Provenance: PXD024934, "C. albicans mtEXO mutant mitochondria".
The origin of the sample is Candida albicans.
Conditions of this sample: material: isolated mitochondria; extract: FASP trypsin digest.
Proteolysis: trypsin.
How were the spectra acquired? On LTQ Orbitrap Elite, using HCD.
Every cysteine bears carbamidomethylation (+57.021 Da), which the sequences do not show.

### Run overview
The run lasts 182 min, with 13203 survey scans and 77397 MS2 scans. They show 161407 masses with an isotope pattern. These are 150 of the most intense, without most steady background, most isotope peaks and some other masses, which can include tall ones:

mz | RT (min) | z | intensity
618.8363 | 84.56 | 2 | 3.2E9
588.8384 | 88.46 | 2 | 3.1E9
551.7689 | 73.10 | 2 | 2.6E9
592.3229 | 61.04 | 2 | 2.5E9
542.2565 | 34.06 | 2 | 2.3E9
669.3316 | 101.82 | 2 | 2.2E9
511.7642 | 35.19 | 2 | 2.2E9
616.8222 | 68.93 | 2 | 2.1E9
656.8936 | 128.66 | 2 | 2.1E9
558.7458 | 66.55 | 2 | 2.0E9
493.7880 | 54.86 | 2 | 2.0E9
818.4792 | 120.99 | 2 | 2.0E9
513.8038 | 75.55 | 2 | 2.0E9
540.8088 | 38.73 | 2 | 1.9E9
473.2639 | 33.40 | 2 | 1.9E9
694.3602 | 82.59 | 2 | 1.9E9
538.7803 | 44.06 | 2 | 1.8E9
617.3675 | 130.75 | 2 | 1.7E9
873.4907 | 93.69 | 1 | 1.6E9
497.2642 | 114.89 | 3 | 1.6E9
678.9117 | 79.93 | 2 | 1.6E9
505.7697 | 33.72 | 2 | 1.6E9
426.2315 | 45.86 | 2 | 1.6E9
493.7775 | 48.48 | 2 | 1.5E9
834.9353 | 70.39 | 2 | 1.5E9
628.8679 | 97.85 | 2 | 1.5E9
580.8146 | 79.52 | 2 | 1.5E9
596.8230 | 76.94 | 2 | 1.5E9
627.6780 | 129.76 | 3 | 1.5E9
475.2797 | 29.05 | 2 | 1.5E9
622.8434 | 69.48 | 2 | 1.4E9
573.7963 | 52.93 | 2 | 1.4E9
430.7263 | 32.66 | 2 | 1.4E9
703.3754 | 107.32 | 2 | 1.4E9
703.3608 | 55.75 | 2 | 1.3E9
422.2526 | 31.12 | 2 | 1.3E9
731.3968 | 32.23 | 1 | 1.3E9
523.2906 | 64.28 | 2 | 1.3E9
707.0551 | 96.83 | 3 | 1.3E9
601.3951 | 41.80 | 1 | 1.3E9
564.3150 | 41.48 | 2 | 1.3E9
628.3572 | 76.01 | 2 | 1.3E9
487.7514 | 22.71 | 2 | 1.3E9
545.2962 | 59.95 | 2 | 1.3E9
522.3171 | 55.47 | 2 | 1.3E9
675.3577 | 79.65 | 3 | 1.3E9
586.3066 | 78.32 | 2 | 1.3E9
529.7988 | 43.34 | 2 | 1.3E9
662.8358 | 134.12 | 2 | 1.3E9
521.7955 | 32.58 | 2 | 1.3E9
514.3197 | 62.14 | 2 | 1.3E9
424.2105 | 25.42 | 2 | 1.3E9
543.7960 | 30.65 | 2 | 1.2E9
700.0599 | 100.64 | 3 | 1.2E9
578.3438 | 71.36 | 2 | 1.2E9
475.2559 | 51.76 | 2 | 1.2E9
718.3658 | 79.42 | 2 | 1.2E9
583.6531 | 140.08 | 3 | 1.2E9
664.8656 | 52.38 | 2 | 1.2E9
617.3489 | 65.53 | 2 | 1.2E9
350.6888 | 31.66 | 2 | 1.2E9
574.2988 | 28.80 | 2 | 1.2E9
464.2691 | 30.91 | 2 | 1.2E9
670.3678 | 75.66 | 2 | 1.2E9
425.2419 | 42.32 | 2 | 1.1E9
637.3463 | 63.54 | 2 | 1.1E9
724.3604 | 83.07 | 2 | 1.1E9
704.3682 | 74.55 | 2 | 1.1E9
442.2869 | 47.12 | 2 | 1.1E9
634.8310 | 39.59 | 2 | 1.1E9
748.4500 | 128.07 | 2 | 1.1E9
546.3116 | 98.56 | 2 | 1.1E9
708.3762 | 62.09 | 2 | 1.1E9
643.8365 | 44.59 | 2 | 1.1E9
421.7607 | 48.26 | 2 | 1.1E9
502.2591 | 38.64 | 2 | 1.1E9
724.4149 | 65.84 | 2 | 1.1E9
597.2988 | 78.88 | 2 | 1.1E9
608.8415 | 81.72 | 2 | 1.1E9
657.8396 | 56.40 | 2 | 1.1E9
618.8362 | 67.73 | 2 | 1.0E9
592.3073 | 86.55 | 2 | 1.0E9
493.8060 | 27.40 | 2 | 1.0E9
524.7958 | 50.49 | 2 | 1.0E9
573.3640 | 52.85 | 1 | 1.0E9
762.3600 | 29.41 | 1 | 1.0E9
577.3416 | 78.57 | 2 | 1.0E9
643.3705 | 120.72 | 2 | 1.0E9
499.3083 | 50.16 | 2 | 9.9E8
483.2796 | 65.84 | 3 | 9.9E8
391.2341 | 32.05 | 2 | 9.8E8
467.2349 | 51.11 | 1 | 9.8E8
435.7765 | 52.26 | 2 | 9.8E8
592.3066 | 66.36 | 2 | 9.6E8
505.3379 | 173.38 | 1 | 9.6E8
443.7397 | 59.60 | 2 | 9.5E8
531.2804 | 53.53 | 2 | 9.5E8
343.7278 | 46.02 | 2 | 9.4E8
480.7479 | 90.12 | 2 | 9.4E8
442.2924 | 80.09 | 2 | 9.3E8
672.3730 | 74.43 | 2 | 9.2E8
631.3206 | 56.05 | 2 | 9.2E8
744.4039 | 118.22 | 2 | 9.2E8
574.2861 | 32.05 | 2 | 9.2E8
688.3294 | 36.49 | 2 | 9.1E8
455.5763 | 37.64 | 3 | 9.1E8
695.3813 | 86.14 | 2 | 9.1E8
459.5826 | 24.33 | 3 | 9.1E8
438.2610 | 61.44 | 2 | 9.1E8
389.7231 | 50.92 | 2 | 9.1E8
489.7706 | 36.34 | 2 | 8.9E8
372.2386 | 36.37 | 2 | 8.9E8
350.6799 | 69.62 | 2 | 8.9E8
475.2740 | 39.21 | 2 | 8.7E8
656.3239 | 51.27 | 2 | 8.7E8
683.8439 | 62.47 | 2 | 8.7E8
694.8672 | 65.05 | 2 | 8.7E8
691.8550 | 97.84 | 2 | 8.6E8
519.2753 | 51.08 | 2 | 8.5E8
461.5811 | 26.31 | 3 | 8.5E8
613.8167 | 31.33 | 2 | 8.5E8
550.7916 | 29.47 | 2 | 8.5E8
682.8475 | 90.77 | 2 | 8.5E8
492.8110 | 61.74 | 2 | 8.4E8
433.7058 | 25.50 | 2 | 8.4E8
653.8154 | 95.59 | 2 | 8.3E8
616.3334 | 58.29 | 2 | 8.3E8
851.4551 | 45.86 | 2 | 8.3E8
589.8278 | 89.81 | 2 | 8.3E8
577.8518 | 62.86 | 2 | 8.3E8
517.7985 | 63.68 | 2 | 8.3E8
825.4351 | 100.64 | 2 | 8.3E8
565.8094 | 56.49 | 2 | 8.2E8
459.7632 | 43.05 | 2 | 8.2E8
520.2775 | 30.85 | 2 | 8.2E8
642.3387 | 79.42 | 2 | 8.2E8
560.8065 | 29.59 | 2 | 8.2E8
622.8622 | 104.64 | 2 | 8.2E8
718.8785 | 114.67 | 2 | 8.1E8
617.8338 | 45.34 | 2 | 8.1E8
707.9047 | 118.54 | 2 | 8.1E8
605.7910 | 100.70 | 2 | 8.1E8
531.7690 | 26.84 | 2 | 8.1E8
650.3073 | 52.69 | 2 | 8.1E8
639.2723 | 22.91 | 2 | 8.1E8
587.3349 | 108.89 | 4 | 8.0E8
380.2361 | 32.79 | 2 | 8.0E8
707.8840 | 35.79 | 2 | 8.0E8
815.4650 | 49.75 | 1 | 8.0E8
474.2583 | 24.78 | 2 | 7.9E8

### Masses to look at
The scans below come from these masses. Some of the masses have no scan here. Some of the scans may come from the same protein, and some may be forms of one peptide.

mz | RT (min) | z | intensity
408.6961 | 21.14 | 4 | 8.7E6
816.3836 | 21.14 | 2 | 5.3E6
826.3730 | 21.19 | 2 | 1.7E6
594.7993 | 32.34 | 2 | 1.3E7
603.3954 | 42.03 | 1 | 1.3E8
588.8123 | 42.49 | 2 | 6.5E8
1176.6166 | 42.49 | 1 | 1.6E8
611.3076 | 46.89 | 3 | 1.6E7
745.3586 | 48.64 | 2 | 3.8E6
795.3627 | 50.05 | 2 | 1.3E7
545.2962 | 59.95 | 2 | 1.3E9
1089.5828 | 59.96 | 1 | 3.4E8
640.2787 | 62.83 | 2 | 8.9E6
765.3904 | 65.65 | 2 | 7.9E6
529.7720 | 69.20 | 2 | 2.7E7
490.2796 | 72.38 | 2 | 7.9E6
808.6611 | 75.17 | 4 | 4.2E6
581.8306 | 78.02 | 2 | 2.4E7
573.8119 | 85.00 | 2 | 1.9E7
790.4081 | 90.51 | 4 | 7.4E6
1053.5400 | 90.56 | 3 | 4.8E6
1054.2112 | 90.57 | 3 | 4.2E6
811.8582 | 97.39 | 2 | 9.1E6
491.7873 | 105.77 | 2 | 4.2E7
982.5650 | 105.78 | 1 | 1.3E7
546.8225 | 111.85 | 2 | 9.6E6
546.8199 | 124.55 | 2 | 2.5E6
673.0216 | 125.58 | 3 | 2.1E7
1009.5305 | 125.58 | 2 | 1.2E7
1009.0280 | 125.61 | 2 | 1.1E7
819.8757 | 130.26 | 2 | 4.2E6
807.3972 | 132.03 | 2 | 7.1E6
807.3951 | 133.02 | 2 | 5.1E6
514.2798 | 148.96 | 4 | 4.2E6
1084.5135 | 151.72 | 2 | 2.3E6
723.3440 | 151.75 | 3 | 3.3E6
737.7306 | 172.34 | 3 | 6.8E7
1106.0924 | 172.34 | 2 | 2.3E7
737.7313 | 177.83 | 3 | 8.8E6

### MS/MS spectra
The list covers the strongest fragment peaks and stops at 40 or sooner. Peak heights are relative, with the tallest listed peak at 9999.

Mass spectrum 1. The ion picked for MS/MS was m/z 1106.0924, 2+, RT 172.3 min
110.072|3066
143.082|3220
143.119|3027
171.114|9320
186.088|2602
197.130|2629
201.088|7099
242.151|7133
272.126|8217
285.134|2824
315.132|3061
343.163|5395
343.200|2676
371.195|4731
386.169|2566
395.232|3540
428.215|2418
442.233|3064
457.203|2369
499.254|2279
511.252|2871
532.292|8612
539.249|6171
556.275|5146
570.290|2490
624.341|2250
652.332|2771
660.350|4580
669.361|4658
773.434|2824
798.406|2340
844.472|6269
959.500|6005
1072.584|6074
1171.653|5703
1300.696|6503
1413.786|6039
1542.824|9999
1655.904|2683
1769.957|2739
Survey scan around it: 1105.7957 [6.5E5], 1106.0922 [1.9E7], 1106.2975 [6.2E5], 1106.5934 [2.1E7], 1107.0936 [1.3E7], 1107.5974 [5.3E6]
Interpretation: VAAEANIELEVLDALQHFTK
Match probability: 99%
Fragment matches: y13+ = 1542.824 | b2+ = 171.114 | y4+ = 532.292 | internal AAE = 272.126 | b3+ = 242.151 | internal AE = 201.088 | y11+ = 1300.696 | y7+ = 844.472 | b6-NH3+ = 539.249 | y9+ = 1072.584 | y12+ = 1413.786 | y8+ = 959.500 | y10+ = 1171.653 | internal AAEA = 343.163 | b6+ = 556.275 | b4+ = 371.195 | b7+ = 669.361 | y5+ = 660.350 | y3+ = 395.232 | internal AA = 143.082 | Imm-H = 110.072 | b5+ = 442.233 | internal EAN = 315.132 | a2+ = 143.119 | internal HF = 285.134 | y6+ = 773.434 | b7-NH3+ = 652.332 | y15+ = 1769.957 | y14+ = 1655.904 | a4+ = 343.200 | internal AN = 186.088 | internal AEAN = 386.169 | internal EANI = 428.215 | b8+ = 798.406

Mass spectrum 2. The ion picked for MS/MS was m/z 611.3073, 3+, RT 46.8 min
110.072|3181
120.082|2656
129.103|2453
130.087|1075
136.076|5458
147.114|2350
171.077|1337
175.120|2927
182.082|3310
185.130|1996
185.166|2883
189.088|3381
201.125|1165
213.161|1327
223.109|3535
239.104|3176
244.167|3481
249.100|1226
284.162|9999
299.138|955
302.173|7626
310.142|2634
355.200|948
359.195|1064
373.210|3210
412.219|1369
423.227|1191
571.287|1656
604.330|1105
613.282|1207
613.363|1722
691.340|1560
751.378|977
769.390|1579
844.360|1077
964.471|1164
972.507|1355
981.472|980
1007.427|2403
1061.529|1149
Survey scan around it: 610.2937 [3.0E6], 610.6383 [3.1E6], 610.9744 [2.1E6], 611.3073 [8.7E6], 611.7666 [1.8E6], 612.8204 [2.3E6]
Interpretation: SRPETPTPSSVNDSLSR picked at isotope +2
Match probability: 90%
Fragment matches: y1+ = 175.120 | b5+ = 571.287 | b7+ = 769.390 | y6+ = 691.340 | y9+ = 964.471 | y10+ = 1061.529 | b7-H2O+ = 751.378

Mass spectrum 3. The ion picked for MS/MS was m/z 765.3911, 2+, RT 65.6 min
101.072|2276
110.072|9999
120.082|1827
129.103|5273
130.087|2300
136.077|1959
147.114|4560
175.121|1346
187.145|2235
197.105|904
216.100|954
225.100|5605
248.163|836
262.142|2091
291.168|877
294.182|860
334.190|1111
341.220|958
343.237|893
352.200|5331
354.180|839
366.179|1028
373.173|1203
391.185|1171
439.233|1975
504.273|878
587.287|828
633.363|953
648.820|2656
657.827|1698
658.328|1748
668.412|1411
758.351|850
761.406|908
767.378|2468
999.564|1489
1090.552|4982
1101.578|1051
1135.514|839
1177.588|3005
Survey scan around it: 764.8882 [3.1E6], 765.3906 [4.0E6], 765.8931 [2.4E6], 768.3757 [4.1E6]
Interpretation: TIHSPTMSGLIEDK picked at isotope +1
Match probability: 99%
Fragment matches: Imm-H = 110.072 | internal HS = 225.100 | b3+ = 352.200 | y1-H2O+ = 129.103 | y10+ = 1090.552 | y1+ = 147.114 | y11+ = 1177.588 | y12-H2O++ = 648.820 | y1-NH3+ = 130.087 | a2+ = 187.145 | y2+ = 262.142 | b4+ = 439.233 | y12++ isotope = 658.328 | y12++ = 657.827 | y3-H2O+ = 373.173 | y3+ = 391.185 | b3-H2O+ = 334.190 | y7+ = 761.406 | internal HS-CO = 197.105 | y4+ = 504.273 | internal PTMSGL = 587.287

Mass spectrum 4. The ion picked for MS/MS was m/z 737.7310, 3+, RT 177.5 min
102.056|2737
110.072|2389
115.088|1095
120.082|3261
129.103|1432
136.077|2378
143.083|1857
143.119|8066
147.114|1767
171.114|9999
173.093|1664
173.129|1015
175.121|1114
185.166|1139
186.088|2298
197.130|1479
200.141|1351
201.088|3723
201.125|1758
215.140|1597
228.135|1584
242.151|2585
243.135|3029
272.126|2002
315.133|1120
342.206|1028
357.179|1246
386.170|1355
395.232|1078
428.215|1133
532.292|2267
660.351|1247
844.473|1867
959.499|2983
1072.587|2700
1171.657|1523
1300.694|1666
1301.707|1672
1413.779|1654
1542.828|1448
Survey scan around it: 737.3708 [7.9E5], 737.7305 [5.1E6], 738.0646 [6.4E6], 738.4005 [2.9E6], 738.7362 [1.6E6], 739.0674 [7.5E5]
The same neutral mass as scan 1, in a different charge state, but 5 min later. Shared peaks include scan 1's y5+, y7+, y8+, y9+, y10+, y11+, y12+ and y13+.
Interpretation: VAAEANIELEVLDALQHFTK
Match probability: 99%
Fragment matches: b2+ = 171.114 | a2+ = 143.119 | internal AE = 201.088 | Imm-F = 120.082 | internal IE = 243.135 | y8+ = 959.499 | Imm-E = 102.056 | y9+ = 1072.587 | b3+ = 242.151 | Imm-H = 110.072 | internal AN = 186.088 | y4+ = 532.292 | internal AAE = 272.126 | y7+ = 844.473 | internal AA = 143.083 | y1+ = 147.114 | y11+ isotope = 1301.707 | y11+ = 1300.694 | internal AE-CO = 173.093 | y12+ = 1413.779 | internal IE-CO = 215.140 | internal NI = 228.135 | y10+ = 1171.657 | y13+ = 1542.828 | y1-H2O+ = 129.103 | internal AEAN = 386.170 | internal NI-CO = 200.141 | y5+ = 660.351 | internal NIE = 357.179 | internal EANI = 428.215 | internal EAN = 315.133 | internal AA-CO = 115.088 | y3+ = 395.232 | internal LEV = 342.206

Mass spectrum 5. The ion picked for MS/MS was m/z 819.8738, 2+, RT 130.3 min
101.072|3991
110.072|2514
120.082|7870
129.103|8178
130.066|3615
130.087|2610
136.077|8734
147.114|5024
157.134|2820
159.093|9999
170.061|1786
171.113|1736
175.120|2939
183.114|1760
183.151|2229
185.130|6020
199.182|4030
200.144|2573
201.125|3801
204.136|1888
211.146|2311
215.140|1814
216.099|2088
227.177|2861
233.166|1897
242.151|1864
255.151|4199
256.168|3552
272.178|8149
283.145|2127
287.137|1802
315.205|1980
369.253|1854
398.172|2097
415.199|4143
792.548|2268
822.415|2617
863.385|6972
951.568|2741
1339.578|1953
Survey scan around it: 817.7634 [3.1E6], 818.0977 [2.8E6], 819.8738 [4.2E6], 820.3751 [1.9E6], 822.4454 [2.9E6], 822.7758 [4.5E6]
Interpretation: WLDVFDPTEEEMK
Match probability: 85%
Fragment matches: Imm-W = 159.093 | y1-H2O+ = 129.103 | a2+ = 272.178 | Imm-F = 120.082 | y7+ = 863.385 | y1+ = 147.114 | b3+ = 415.199 | y1-NH3+ = 130.087 | y11+ = 1339.578

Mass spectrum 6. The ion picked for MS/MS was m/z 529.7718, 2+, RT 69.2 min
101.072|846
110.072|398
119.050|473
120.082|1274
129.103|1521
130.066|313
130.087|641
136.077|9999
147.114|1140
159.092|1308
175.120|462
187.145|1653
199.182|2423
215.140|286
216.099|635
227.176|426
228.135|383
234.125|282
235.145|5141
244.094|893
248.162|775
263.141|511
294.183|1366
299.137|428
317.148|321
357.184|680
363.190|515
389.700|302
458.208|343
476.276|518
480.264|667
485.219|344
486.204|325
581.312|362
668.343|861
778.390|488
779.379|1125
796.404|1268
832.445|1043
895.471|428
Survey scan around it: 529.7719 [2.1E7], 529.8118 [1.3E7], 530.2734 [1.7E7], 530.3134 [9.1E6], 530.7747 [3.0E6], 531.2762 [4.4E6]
Interpretation: YVQSTWFK
Match probability: 99%
Fragment matches: Imm-Y = 136.077 | a2+ = 235.145 | y1-H2O+ = 129.103 | y2+ = 294.183 | Imm-W = 159.092 | Imm-F = 120.082 | y6+ = 796.404 | y1+ = 147.114 | y6-NH3+ = 779.379 | y5+ = 668.343 | Imm-Q = 101.072 | y3+ = 480.264 | y1-NH3+ = 130.087 | internal QS = 216.099 | b2+ = 263.141 | y6-H2O+ = 778.390 | internal QST-H2O = 299.137 | y7+ = 895.471 | internal VQ = 228.135 | y4+ = 581.312 | internal QST = 317.148 | y6-H2O++ = 389.700

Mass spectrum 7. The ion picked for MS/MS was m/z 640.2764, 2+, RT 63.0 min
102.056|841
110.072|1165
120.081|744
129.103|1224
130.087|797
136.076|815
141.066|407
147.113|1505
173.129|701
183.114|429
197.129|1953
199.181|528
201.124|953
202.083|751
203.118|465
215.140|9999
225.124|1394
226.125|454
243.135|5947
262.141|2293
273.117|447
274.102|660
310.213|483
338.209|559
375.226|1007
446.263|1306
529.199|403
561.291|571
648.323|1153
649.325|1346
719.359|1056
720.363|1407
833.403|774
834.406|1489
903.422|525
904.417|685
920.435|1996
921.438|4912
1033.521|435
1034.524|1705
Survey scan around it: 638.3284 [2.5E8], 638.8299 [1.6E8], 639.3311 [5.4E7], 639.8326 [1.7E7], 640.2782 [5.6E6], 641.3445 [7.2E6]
Interpretation: FMHYFYEDK
Match probability: 40%
Fragment matches: y2+ = 262.141 | y1+ = 147.113 | y1-H2O+ = 129.103 | Imm-H = 110.072 | Imm-E = 102.056 | Imm-Y = 136.076 | y1-NH3+ = 130.087 | Imm-F = 120.081

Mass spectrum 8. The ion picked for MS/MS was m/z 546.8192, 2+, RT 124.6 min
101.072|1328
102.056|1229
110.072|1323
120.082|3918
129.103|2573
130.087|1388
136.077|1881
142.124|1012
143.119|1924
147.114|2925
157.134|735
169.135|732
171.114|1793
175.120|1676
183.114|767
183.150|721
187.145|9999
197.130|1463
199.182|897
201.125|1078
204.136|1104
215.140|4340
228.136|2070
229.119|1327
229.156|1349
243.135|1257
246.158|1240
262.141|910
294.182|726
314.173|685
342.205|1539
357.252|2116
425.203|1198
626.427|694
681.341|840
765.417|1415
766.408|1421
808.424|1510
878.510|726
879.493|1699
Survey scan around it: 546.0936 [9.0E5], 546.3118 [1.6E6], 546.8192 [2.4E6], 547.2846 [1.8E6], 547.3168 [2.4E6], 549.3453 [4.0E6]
Interpretation: LTISAIEAFK
Match probability: 90%
Fragment matches: a2+ = 187.145 | b2+ = 215.140 | Imm-F = 120.082 | y1+ = 147.114 | y1-H2O+ = 129.103 | b2-H2O+ = 197.130 | y7+ = 765.417 | y1-NH3+ = 130.087 | Imm-E = 102.056 | y2+ = 294.182 | y8+ = 878.510 | internal AIE = 314.173

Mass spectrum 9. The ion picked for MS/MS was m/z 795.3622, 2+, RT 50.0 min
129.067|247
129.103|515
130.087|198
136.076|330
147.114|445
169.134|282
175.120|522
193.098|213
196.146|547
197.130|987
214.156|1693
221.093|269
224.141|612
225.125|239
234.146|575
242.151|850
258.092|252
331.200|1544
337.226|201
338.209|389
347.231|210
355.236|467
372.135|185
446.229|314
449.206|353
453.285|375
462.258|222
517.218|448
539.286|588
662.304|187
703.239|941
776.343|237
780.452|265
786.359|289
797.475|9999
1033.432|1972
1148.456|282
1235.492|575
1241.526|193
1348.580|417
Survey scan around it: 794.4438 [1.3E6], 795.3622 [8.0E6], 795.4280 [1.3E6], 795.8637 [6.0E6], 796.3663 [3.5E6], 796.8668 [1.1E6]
Interpretation: QLLSDPCNSEDPSK
Match probability: 99%
Fragment matches: y9+ = 1033.432 | a2+ = 214.156 | y3+ = 331.200 | internal PCNSED = 703.239 | b2+ = 242.151 | b2-H2O+ = 224.141 | b5-H2O+ = 539.286 | y2+ = 234.146 | y11+ = 1235.492 | y1-H2O+ = 129.103 | b3+ = 355.236 | y9++ = 517.218 | y1+ = 147.114 | y12+ = 1348.580 | b3-NH3+ = 338.209 | y4+ = 446.229 | prec-H2O++ = 786.359 | y10+ = 1148.456 | internal PC = 258.092 | b2-NH3+ = 225.125 | y7+ = 776.343 | b3-H2O+ = 337.226 | y1-NH3+ = 130.087 | b11-H2O+ = 1241.526 | y6+ = 662.304 | internal PCN = 372.135

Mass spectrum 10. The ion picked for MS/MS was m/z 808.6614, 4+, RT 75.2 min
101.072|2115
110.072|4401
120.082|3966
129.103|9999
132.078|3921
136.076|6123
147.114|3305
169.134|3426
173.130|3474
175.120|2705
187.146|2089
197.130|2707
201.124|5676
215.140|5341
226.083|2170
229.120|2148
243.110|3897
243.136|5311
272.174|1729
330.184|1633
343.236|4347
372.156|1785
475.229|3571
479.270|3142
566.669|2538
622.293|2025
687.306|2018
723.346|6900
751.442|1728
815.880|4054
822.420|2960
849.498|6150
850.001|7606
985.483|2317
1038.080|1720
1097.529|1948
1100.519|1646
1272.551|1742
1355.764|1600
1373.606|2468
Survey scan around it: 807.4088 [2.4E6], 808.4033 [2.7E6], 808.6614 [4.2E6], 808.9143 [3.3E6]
Interpretation: NQEAFDKYCYDVPVLHVDRPNQAKPVK picked at isotope +1
Match probability: 90%
Fragment matches: y1-H2O+ = 129.103 | y15++ isotope = 850.001 | y15++ = 849.498 | Imm-Y = 136.076 | Imm-H = 110.072 | y3+ = 343.236 | Imm-F = 120.082 | b2+ = 243.110 | y1+ = 147.114 | y15+++ = 566.669 | b2-NH3+ = 226.083 | Imm-Q = 101.072 | b3+ = 372.156 | y13++ = 751.442 | y18++ = 1038.080

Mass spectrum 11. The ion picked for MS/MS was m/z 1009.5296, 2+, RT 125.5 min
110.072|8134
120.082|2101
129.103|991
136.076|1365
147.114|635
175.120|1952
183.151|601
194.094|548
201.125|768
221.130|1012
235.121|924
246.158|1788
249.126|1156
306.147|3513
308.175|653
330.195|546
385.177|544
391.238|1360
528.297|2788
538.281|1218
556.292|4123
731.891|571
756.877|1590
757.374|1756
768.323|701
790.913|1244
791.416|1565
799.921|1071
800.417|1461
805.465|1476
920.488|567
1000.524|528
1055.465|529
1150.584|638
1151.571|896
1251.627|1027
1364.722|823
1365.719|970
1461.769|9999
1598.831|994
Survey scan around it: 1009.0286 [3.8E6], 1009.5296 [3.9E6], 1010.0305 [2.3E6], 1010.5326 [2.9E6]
Interpretation: TFGIHPLTTEDIFLGEAR picked at isotope +1
Match probability: 99%
Fragment matches: y13+ = 1461.769 | Imm-H = 110.072 | b5+ = 556.292 | b3+ = 306.147 | a5+ = 528.297 | Imm-F = 120.082 | y1+ = 175.120 | y2+ = 246.158 | y14-H2O++ isotope = 791.416 | y7+ = 805.465 | y14++ isotope = 800.417 | y14-H2O++ = 790.913 | b5-H2O+ = 538.281 | b2+ = 249.126 | y14++ = 799.921 | y11+ = 1251.627 | a2+ = 221.130 | y14+ = 1598.831 | y12+ isotope = 1365.719 | internal HP = 235.121 | y12+ = 1364.722 | internal GIH = 308.175 | y10+ = 1150.584 | y8+ = 920.488 | prec-NH3++ = 1000.524

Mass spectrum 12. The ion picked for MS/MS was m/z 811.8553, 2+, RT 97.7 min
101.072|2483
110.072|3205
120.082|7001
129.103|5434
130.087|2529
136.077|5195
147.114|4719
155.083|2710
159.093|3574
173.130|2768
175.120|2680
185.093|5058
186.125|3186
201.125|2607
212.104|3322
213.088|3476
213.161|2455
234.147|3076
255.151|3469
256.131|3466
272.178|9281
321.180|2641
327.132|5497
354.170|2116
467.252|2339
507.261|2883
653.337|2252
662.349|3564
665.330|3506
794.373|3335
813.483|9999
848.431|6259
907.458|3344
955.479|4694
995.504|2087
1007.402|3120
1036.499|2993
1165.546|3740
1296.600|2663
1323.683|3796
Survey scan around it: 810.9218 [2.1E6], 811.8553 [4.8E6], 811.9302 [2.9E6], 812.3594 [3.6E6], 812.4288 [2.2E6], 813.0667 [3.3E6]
Interpretation: DPNMEELEGTWSSK
Match probability: 99%
Fragment matches: b3+ = 327.132 | y1-H2O+ = 129.103 | a2+ = 185.093 | y1+ = 147.114 | y10+ = 1165.546 | Imm-W = 159.093 | y6+ = 665.330 | b2+ = 213.088 | y8+ = 907.458 | y7+ = 794.373 | y2+ = 234.147 | y9+ = 1036.499 | y4+ = 507.261 | y3+ = 321.180 | y1-NH3+ = 130.087

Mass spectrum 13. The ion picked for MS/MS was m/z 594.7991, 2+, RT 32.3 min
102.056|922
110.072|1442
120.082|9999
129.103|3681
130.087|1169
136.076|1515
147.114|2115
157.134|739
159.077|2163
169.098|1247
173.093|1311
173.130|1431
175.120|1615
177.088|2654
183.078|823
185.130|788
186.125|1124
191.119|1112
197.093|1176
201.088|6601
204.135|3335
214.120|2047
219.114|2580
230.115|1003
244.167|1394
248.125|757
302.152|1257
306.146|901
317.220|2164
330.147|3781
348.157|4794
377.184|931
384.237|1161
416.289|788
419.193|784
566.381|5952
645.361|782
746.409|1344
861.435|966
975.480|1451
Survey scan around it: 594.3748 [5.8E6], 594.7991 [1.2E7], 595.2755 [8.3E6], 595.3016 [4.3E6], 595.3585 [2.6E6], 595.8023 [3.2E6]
Interpretation: VNNDTNDVLGK
Match probability: 99%
Fragment matches: y1-H2O+ = 129.103 | y2+ = 204.135 | y3+ = 317.220 | y1+ = 147.114 | b2+ = 214.120 | y9+ = 975.480 | y7+ = 746.409 | b2-NH3+ = 197.093 | y1-NH3+ = 130.087 | a2+ = 186.125 | y8+ = 861.435 | y4+ = 416.289 | y6+ = 645.361

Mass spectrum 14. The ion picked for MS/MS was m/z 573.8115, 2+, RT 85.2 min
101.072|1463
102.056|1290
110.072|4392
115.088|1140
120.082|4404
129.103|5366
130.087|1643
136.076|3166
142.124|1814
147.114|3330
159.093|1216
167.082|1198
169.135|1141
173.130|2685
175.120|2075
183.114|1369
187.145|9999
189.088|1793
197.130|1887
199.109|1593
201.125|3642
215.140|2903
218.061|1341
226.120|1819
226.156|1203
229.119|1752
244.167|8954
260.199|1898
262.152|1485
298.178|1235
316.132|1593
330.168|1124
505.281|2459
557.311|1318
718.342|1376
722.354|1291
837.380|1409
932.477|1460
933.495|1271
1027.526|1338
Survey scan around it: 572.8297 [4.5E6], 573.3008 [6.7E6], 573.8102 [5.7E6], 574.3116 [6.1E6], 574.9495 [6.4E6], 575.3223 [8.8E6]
Interpretation: LTTIDIMDPK
Match probability: 90%
Fragment matches: a2+ = 187.145 | y2+ = 244.167 | y1-H2O+ = 129.103 | y1+ = 147.114 | b2+ = 215.140 | b2-H2O+ = 197.130 | y1-NH3+ = 130.087 | y8+ = 932.477 | y6+ = 718.342 | b3-H2O+ = 298.178 | y2-H2O+ = 226.156 | internal TID = 330.168

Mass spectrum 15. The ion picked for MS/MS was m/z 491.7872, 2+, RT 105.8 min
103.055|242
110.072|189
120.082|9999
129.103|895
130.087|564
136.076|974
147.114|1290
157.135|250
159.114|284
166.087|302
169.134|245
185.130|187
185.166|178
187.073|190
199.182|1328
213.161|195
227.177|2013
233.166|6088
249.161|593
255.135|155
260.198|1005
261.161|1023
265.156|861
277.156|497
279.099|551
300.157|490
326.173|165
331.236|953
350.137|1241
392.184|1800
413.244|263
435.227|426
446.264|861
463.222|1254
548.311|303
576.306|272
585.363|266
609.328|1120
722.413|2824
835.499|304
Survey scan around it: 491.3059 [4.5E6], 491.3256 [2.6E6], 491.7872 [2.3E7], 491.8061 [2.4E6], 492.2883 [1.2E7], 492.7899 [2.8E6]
Interpretation: FILYDALK
Match probability: 99%
Fragment matches: Imm-F = 120.082 | a2+ = 233.166 | y6+ = 722.413 | internal IL = 227.177 | internal LYD = 392.184 | internal IL-CO = 199.182 | y1+ = 147.114 | internal LYDA = 463.222 | internal YDA = 350.137 | y5+ = 609.328 | b2+ = 261.161 | y2+ = 260.198 | Imm-Y = 136.076 | y3+ = 331.236 | y1-H2O+ = 129.103 | y4+ = 446.264 | internal LY-CO = 249.161 | y1-NH3+ = 130.087 | internal YD = 279.099 | internal LY = 277.156 | internal DAL = 300.157 | y7+ = 835.499 | internal AL-CO = 157.135 | internal DA = 187.073 | internal AL = 185.130

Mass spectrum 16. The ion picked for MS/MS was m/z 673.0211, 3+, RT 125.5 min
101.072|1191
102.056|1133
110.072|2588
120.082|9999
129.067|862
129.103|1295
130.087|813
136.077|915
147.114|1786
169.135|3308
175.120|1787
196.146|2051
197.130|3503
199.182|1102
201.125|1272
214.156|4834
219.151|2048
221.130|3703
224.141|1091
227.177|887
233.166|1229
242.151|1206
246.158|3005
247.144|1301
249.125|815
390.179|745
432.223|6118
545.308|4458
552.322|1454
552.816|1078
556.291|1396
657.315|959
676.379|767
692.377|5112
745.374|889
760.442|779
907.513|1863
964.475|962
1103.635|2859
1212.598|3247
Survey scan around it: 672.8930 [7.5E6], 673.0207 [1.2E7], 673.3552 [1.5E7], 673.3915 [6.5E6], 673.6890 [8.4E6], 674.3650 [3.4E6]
Interpretation: TFGIHPLTTEDIFLGEAR
Match probability: 90%
Fragment matches: Imm-F = 120.082 | y4+ = 432.223 | y6+ = 692.377 | y5+ = 545.308 | a2+ = 221.130 | b11+ = 1212.598 | y2+ = 246.158 | Imm-H = 110.072 | y1+ = 175.120 | b5+ = 556.291 | Imm-E = 102.056 | internal PLTTED = 657.315 | b2+ = 249.125
Likely co-fragmented peptide: QLPVFCQLLVK, charge 2, m/z 672.89; its peaks: y1+ = 147.114 | b2+ = 242.151 | b6+ = 745.374 | y6+ = 760.442 | y7+ = 907.513 | y9+ = 1103.635

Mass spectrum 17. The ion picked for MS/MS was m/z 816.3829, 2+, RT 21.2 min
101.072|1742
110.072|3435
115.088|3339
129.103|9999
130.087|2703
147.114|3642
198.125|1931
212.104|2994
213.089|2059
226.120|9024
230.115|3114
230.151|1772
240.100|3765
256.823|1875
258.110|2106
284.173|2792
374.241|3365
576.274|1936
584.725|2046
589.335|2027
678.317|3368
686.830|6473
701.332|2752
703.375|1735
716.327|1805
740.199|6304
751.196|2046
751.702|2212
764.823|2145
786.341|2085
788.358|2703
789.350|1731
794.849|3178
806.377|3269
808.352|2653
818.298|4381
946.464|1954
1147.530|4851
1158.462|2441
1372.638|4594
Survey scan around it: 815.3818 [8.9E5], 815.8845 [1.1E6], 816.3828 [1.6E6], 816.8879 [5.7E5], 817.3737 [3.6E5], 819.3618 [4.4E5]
Interpretation: QEPQSNNENSQNLK picked at isotope +2
Match probability: 99%
Fragment matches: y1-H2O+ = 129.103 | y12++ = 686.830 | y10+ = 1147.530 | y12+ = 1372.638 | b2-H2O+ = 240.100 | y1+ = 147.114 | y12-NH3++ = 678.317 | y3+ = 374.241 | prec-H2O++ = 806.377 | a2+ = 230.115 | y1-NH3+ = 130.087 | b2+ = 258.110 | y5+ = 589.335 | y8+ = 946.464 | a1+ = 101.072 | y6+ = 703.375

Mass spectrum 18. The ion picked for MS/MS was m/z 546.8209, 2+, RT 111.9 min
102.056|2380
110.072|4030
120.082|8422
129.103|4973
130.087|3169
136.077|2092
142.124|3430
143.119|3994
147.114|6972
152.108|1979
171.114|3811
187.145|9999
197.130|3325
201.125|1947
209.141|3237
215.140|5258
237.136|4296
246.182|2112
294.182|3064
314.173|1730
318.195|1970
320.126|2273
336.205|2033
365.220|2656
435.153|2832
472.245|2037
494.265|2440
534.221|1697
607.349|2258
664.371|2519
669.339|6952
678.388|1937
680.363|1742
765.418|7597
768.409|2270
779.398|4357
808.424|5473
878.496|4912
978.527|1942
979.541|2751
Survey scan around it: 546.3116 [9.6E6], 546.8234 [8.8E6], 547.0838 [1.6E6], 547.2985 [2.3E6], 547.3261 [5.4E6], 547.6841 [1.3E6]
Same precursor as scan 8, but 13 min earlier. The peaks in common include scan 8's b2+, y1+, y2+, y7+ and y8+.
Interpretation: LTISAIEAFK
Match probability: 99%
Fragment matches: a2+ = 187.145 | Imm-F = 120.082 | y7+ = 765.418 | y1+ = 147.114 | b2+ = 215.140 | y1-H2O+ = 129.103 | y8+ = 878.496 | b2-H2O+ = 197.130 | y1-NH3+ = 130.087 | y2+ = 294.182 | y3+ = 365.220 | y4+ = 494.265 | Imm-E = 102.056 | y5+ = 607.349 | internal IS = 201.125 | y6+ = 678.388 | internal AIE = 314.173

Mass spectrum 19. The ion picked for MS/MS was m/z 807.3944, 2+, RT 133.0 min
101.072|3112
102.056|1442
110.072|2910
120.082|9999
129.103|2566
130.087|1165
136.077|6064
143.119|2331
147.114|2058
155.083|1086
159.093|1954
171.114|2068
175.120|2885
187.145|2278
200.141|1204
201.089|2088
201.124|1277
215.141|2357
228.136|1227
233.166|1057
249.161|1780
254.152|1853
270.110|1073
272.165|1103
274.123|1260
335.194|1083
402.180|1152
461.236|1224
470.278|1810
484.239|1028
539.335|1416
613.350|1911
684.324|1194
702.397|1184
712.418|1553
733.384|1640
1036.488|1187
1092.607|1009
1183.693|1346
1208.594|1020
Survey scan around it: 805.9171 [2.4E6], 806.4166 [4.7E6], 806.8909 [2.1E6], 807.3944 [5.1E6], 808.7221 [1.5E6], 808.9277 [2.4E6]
Interpretation: IYESLEDFFPPTR
Match probability: 60%
Fragment matches: Imm-F = 120.082 | Imm-Y = 136.077 | y1+ = 175.120 | y4+ = 470.278 | a2+ = 249.161 | Imm-E = 102.056 | y10+ = 1208.594

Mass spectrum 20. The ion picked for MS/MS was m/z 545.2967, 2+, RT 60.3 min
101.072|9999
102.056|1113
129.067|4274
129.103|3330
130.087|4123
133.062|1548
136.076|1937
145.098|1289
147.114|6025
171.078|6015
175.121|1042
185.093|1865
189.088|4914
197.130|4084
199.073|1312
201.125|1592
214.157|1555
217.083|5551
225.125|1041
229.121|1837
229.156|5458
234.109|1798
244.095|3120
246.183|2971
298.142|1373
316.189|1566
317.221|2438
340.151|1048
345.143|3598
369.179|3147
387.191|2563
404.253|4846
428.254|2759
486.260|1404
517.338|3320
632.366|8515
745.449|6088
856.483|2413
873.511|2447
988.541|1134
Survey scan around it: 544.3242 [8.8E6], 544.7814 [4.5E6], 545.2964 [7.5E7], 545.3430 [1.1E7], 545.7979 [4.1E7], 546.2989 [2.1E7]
Interpretation: TDQIDLSAVK
Match probability: 99%
Fragment matches: Imm-Q = 101.072 | y6+ = 632.366 | y7+ = 745.449 | y1+ = 147.114 | b2+ = 217.083 | y2-NH3+ = 229.156 | a2+ = 189.088 | y4+ = 404.253 | y1-NH3+ = 130.087 | b3+ = 345.143 | y1-H2O+ = 129.103 | y5+ = 517.338 | internal DQ = 244.095 | y2+ = 246.183 | y8-H2O++ = 428.254 | internal DLSA = 387.191 | y8+ = 873.511 | y3+ = 317.221 | y8-NH3+ = 856.483 | internal ID = 229.121 | internal LS = 201.125 | y9-NH3++ = 486.260 | b2-H2O+ = 199.073 | y9+ = 988.541

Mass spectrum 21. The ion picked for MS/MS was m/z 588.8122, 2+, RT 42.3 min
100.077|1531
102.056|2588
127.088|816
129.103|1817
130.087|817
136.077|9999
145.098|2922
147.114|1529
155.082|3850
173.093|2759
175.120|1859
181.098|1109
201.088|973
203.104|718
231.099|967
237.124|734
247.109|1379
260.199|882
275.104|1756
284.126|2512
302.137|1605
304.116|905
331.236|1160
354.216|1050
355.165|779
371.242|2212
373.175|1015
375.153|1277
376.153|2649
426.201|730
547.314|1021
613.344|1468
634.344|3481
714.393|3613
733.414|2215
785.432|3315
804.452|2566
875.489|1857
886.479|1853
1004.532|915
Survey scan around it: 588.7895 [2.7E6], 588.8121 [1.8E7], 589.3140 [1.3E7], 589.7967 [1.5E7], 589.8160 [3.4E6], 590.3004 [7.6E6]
Interpretation: ATEAAVSTDALK
Match probability: 99%
Fragment matches: b2-H2O+ = 155.082 | y6+ = 634.344 | a2+ = 145.098 | b2+ = 173.093 | Imm-E = 102.056 | y8+ = 804.452 | b3-H2O+ = 284.126 | y7+ = 733.414 | y9+ = 875.489 | y1-H2O+ = 129.103 | b3+ = 302.137 | y1+ = 147.114 | internal STDA = 375.153 | y3+ = 331.236 | y5+ = 547.314 | b4+ = 373.175 | internal EA = 201.088 | internal TE = 231.099 | y10+ = 1004.532 | internal STD = 304.116 | y2+ = 260.199 | y1-NH3+ = 130.087 | b4-H2O+ = 355.165 | b5-H2O+ = 426.201 | internal TE-CO = 203.104

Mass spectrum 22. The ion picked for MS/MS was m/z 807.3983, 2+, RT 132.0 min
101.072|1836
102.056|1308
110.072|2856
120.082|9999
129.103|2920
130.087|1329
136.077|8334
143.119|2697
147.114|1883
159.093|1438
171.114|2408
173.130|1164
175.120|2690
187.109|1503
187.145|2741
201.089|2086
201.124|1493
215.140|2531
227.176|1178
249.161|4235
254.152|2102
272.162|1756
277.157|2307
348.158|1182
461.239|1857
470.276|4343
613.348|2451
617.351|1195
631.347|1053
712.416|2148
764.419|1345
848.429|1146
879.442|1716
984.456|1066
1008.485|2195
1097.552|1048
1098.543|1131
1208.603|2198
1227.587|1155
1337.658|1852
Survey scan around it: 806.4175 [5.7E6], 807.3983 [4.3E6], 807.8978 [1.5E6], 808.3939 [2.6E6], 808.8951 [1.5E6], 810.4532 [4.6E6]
Interpretation: IYESLEDFFPPTR
Match probability: 99%
Fragment matches: Imm-F = 120.082 | Imm-Y = 136.077 | y4+ = 470.276 | a2+ = 249.161 | y1+ = 175.120 | b2+ = 277.157 | y10+ = 1208.603 | y8+ = 1008.485 | y11+ = 1337.658 | y7+ = 879.442 | internal SL = 201.124 | y6+ = 764.419 | Imm-E = 102.056 | y5+ = 617.351 | internal SL-CO = 173.130

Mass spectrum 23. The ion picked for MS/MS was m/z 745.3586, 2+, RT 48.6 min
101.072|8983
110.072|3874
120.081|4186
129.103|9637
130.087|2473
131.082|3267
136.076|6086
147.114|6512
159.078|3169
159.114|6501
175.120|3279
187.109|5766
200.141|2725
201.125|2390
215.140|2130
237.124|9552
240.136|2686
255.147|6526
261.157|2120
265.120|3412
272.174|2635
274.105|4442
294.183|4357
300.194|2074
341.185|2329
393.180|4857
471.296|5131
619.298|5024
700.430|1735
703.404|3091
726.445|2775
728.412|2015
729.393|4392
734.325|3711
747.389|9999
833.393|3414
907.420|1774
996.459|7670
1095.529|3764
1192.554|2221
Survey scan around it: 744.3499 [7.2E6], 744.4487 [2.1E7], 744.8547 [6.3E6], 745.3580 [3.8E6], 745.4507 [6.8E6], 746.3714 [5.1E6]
Interpretation: TYQVYVDSYHGR picked at isotope +2
Match probability: 99%
Fragment matches: a2+ = 237.124 | Imm-Q = 101.072 | y8+ = 996.459 | Imm-Y = 136.076 | y5+ = 619.298 | b3+ = 393.180 | Imm-H = 110.072 | y9+ = 1095.529 | y6+ = 734.325 | y7+ = 833.393 | b2+ = 265.120 | y1+ = 175.120

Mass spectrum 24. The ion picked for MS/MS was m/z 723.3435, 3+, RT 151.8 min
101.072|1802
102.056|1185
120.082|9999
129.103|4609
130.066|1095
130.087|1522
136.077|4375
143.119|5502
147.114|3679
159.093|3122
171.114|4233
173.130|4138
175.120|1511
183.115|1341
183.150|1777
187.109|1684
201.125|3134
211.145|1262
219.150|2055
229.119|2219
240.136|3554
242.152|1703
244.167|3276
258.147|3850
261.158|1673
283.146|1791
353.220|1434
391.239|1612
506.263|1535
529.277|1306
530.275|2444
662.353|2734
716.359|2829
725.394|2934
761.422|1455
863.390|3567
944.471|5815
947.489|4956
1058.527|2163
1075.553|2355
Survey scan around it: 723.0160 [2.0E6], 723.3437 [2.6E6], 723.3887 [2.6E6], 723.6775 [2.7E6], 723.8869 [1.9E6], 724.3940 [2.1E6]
Relative to scan 5, this peptide measures about 529.28 Da heavier. Recurring here: scan 5's y1+ and y7+. Moved by the same mass: that scan's b3+ to 944.471 (b7+ here).
Interpretation: REPFWLDVFDPTEEEMK
Match probability: 90%
Fragment matches: Imm-F = 120.082 | b7+ = 944.471 | y1-H2O+ = 129.103 | y1+ = 147.114 | y7+ = 863.390 | Imm-W = 159.093 | b5+ = 716.359 | b4+ = 530.275 | y1-NH3+ = 130.087 | Imm-E = 102.056
Likely co-fragmented peptide: GISIQGEVGVDFPK, charge 2, m/z 723.39; its peaks: b2+ = 171.114 | y2+ = 244.167 | b3+ = 258.147 | y3+ = 391.239 | y4+ = 506.263 | y6+ = 662.353 | y7+ = 761.422 | y9+ = 947.489 | y10+ = 1075.553

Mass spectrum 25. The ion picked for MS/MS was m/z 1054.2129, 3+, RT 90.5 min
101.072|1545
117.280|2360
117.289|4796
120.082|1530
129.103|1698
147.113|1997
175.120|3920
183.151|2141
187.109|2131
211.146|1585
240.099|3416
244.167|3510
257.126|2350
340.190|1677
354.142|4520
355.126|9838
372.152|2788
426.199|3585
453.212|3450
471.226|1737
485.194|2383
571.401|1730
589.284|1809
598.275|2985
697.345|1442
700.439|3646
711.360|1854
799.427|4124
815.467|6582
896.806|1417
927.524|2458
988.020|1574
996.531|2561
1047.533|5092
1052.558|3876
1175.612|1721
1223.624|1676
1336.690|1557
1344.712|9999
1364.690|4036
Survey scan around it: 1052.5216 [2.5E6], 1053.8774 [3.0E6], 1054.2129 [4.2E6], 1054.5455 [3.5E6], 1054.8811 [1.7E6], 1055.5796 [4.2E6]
Interpretation: QQDVPLEELDQRPQINVNDKPITDEPK picked at isotope +2
Match probability: 90%
Fragment matches: y23++ = 1344.712 | b3-NH3+ = 355.126 | prec-H2O+++ = 1047.533 | b3-H2O+ = 354.142 | y7+ = 799.427 | y2+ = 244.167 | b4-H2O+ = 453.212 | b2-NH3+ = 240.099 | b3+ = 372.152 | y17++ = 996.531 | y8+ = 927.524 | b2+ = 257.126 | internal PL-CO = 183.151 | y3++ = 187.109 | y1+ = 147.113 | y5+ = 589.284 | b4+ = 471.226 | y1-H2O+ = 129.103 | internal PLE = 340.190 | internal PL = 211.146 | y17-NH3++ = 988.020 | a1+ = 101.072 | internal PLEELD = 697.345

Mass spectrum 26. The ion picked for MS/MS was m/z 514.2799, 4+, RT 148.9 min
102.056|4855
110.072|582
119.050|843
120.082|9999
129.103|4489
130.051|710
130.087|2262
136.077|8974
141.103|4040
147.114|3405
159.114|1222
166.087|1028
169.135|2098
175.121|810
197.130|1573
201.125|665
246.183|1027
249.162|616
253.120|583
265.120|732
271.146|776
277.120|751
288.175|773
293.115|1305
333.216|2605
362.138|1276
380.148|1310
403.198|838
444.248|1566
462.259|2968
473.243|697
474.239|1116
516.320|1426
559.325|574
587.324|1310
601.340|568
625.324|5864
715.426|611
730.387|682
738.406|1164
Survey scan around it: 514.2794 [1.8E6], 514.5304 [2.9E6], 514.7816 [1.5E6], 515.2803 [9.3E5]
Interpretation: unknown

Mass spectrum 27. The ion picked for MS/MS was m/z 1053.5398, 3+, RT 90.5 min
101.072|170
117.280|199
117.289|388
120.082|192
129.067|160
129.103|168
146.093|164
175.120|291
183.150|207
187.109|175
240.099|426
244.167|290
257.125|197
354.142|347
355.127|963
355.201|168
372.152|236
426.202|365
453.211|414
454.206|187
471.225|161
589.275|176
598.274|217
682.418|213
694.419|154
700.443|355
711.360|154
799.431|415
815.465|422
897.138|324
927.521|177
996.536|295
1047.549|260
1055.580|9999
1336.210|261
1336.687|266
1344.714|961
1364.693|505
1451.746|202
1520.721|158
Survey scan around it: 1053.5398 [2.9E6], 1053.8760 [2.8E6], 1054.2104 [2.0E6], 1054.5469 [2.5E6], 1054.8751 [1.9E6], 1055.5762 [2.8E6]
Interpretation: QQDVPLEELDQRPQINVNDKPITDEPK
Match probability: 90%
Fragment matches: b3-NH3+ = 355.127 | y23++ = 1344.714 | b2-NH3+ = 240.099 | y7+ = 799.431 | b4-H2O+ = 453.211 | b3-H2O+ = 354.142 | y17++ = 996.536 | y2+ = 244.167 | b23++ = 1336.210 | prec-H2O+++ = 1047.549 | b3+ = 372.152 | y25++ = 1451.746 | b2+ = 257.125 | y8+ = 927.521 | y5+ = 589.275 | y3++ = 187.109 | a1+ = 101.072 | y1-H2O+ = 129.103 | y3-H2O+ = 355.201 | b4+ = 471.225

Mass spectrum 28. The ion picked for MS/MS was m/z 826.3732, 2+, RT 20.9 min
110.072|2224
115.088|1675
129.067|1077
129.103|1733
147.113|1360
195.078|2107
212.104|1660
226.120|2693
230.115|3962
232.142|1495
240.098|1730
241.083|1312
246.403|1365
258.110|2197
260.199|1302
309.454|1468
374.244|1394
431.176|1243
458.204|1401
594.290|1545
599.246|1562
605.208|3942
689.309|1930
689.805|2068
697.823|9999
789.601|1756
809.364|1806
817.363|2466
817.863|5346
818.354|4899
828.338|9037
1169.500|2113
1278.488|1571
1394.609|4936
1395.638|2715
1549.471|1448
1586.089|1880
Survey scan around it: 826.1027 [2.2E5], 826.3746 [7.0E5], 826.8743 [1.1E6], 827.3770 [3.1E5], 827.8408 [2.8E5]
Interpretation: QEPQSNNENSQNLK + a sodium ion in place of a proton (+21.982 Da) (site open)
Match probability: 40%
Fragment matches: y12++ = 697.823 | prec-NH3++ = 817.863 | y12+ = 1394.609 | a2+ = 230.115 | internal PQ = 226.120 | prec-H2O++ = 817.363 | b2+ = 258.110 | y10+ = 1169.500 | y12-NH3++ isotope = 689.805 | y12-NH3++ = 689.309 | y1-H2O+ = 129.103 | b2-H2O+ = 240.098 | b11+ = 1278.488 | y3+ = 374.244 | y1+ = 147.113 | b2-NH3+ = 241.083 | y2+ = 260.199

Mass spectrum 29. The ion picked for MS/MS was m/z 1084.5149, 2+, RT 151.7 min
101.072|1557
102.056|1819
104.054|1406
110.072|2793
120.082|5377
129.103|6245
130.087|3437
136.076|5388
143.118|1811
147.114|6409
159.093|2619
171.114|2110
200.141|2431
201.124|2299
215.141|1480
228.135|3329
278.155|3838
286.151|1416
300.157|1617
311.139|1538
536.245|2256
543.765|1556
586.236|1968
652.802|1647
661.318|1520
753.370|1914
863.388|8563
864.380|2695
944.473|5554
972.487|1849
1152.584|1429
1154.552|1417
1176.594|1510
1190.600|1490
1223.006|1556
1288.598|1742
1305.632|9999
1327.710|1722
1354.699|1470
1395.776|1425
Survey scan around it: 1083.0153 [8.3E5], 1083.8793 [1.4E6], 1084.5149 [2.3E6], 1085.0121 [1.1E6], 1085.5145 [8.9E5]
Same neutral mass as scan 24, at another charge and at about the same time. Recurring here: scan 24's b7+, y1+ and y7+.
Interpretation: REPFWLDVFDPTEEEMK
Match probability: 90%
Fragment matches: b10+ = 1305.632 | y7+ = 863.388 | y1+ = 147.114 | y1-H2O+ = 129.103 | b7+ = 944.473 | Imm-F = 120.082 | y2+ = 278.155 | y1-NH3+ = 130.087 | Imm-W = 159.093 | y4+ = 536.245 | internal PTEEE = 586.236 | Imm-E = 102.056 | b10-NH3+ = 1288.598 | b9+ = 1190.600 | b2+ = 286.151 | Imm-M = 104.054

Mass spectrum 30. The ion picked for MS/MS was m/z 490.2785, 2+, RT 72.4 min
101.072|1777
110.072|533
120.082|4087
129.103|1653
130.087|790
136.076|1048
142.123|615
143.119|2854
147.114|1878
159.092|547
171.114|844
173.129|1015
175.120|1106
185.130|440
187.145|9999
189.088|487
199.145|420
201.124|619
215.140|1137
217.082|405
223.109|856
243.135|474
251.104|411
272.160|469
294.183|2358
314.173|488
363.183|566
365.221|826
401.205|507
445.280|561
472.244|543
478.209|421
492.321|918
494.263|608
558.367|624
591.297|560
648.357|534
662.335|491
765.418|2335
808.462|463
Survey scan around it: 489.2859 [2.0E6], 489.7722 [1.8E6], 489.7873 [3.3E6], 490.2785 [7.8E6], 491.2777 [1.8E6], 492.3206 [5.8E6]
Relative to scan 8, this peptide measures about 113.08 Da lighter. Shared peaks include that scan's y1+, y2+ and y7+.
Interpretation: TISAIEAFK
Match probability: 99%
Fragment matches: a2+ = 187.145 | Imm-F = 120.082 | y2+ = 294.183 | y7+ = 765.418 | y1+ = 147.114 | y1-H2O+ = 129.103 | b2+ = 215.140 | internal IS-CO = 173.129 | y3+ = 365.221 | y1-NH3+ = 130.087 | internal IS = 201.124 | y4+ = 494.263 | internal SAIE = 401.205 | internal AIE = 314.173 | internal IE = 243.135 | internal ISA = 272.160 | internal AI = 185.130

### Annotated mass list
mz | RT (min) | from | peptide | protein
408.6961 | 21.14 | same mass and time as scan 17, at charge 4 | QEPQSNNENSQNLK picked at isotope +2 | Uncharacterized protein (Q5AMI0)
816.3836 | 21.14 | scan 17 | QEPQSNNENSQNLK picked at isotope +2 | Uncharacterized protein (Q5AMI0)
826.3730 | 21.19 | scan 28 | QEPQSNNENSQNLK + a sodium ion in place of a proton (+21.982 Da) (site open) (only a guess) | Uncharacterized protein (Q5AMI0), if the peptide is right
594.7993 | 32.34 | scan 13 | VNNDTNDVLGK | MNR2
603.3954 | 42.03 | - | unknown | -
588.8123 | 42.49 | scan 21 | ATEAAVSTDALK | ATP16
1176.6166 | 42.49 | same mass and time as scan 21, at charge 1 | ATEAAVSTDALK | ATP16
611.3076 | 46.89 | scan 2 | SRPETPTPSSVNDSLSR picked at isotope +2 | MNR2
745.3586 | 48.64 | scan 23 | TYQVYVDSYHGR picked at isotope +2 | ROT1
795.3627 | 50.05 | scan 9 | QLLSDPCNSEDPSK | ROT1
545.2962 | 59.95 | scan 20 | TDQIDLSAVK | ATP16
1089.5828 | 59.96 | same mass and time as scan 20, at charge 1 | TDQIDLSAVK | ATP16
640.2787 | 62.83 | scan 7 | FMHYFYEDK (only a guess) | Glutaredoxin-like protein (A0A1D8PJN7), if the peptide is right
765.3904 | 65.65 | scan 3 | TIHSPTMSGLIEDK picked at isotope +1 | MNR2
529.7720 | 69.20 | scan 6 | YVQSTWFK | ROT1
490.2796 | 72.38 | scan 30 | TISAIEAFK | ATP16
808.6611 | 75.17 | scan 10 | NQEAFDKYCYDVPVLHVDRPNQAKPVK picked at isotope +1 | Glutaredoxin-like protein (A0A1D8PJN7)
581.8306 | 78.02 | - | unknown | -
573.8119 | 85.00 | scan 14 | LTTIDIMDPK | Glutaredoxin-like protein (A0A1D8PJN7)
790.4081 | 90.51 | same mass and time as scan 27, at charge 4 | QQDVPLEELDQRPQINVNDKPITDEPK | Uncharacterized protein (Q5AMI0)
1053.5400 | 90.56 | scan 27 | QQDVPLEELDQRPQINVNDKPITDEPK | Uncharacterized protein (Q5AMI0)
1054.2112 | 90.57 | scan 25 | QQDVPLEELDQRPQINVNDKPITDEPK picked at isotope +2 | Uncharacterized protein (Q5AMI0)
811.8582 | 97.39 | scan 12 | DPNMEELEGTWSSK | ROT1
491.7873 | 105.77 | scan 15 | FILYDALK | Glutaredoxin-like protein (A0A1D8PJN7)
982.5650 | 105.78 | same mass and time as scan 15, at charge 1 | FILYDALK | Glutaredoxin-like protein (A0A1D8PJN7)
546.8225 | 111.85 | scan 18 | LTISAIEAFK | ATP16
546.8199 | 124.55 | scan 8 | LTISAIEAFK | ATP16
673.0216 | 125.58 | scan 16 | TFGIHPLTTEDIFLGEAR | MNR2
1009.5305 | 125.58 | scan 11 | TFGIHPLTTEDIFLGEAR picked at isotope +1 | MNR2
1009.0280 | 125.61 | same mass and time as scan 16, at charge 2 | TFGIHPLTTEDIFLGEAR | MNR2
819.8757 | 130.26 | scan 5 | WLDVFDPTEEEMK | MNR2
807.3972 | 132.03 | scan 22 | IYESLEDFFPPTR | MNR2
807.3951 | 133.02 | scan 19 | IYESLEDFFPPTR (uncertain) | MNR2, if the peptide is right
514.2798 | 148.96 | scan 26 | unknown | -
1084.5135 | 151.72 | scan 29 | REPFWLDVFDPTEEEMK | MNR2
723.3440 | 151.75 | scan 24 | REPFWLDVFDPTEEEMK | MNR2
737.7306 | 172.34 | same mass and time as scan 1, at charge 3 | VAAEANIELEVLDALQHFTK | ATP16
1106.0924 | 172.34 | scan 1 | VAAEANIELEVLDALQHFTK | ATP16
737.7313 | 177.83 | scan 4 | VAAEANIELEVLDALQHFTK | ATP16

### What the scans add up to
- Scans 1, 4, 8, 18, 20, 21 and 30: 5 peptides of ATP synthase subunit delta, mitochondrial (ATP16, A0A1D8PUD2). These scans cover residues 22-33, 106-125 and 142-161 of its 161 residues.
- Scans 2, 3, 5, 11, 13, 16, 22, 24 and 29: 7 peptides of Mg(2+) transporter (MNR2, Q59UQ3). These scans cover residues 298-311, 314-326, 350-383, 388-405 and 728-738 of its 797 residues. Scan 19 may belong here too.
- Scans 6, 9, 12 and 23: 4 peptides of Protein ROT1 (ROT1, Q5ABP8). These scans cover residues 25-38, 121-134 and 140-159 of its 260 residues.
- Scans 10, 14 and 15: 3 peptides of Glutaredoxin-like protein (CAALFM_C303200CA, A0A1D8PJN7). These scans cover residues 8-15 and 26-62 of its 78 residues. Scan 7 may belong here too.
- Scans 17, 25 and 27: 2 peptides of Uncharacterized protein (CAALFM_C401230CA, Q5AMI0). These scans cover residues 5-31 and 38-51 of its 136 residues. Scan 28 may belong here too.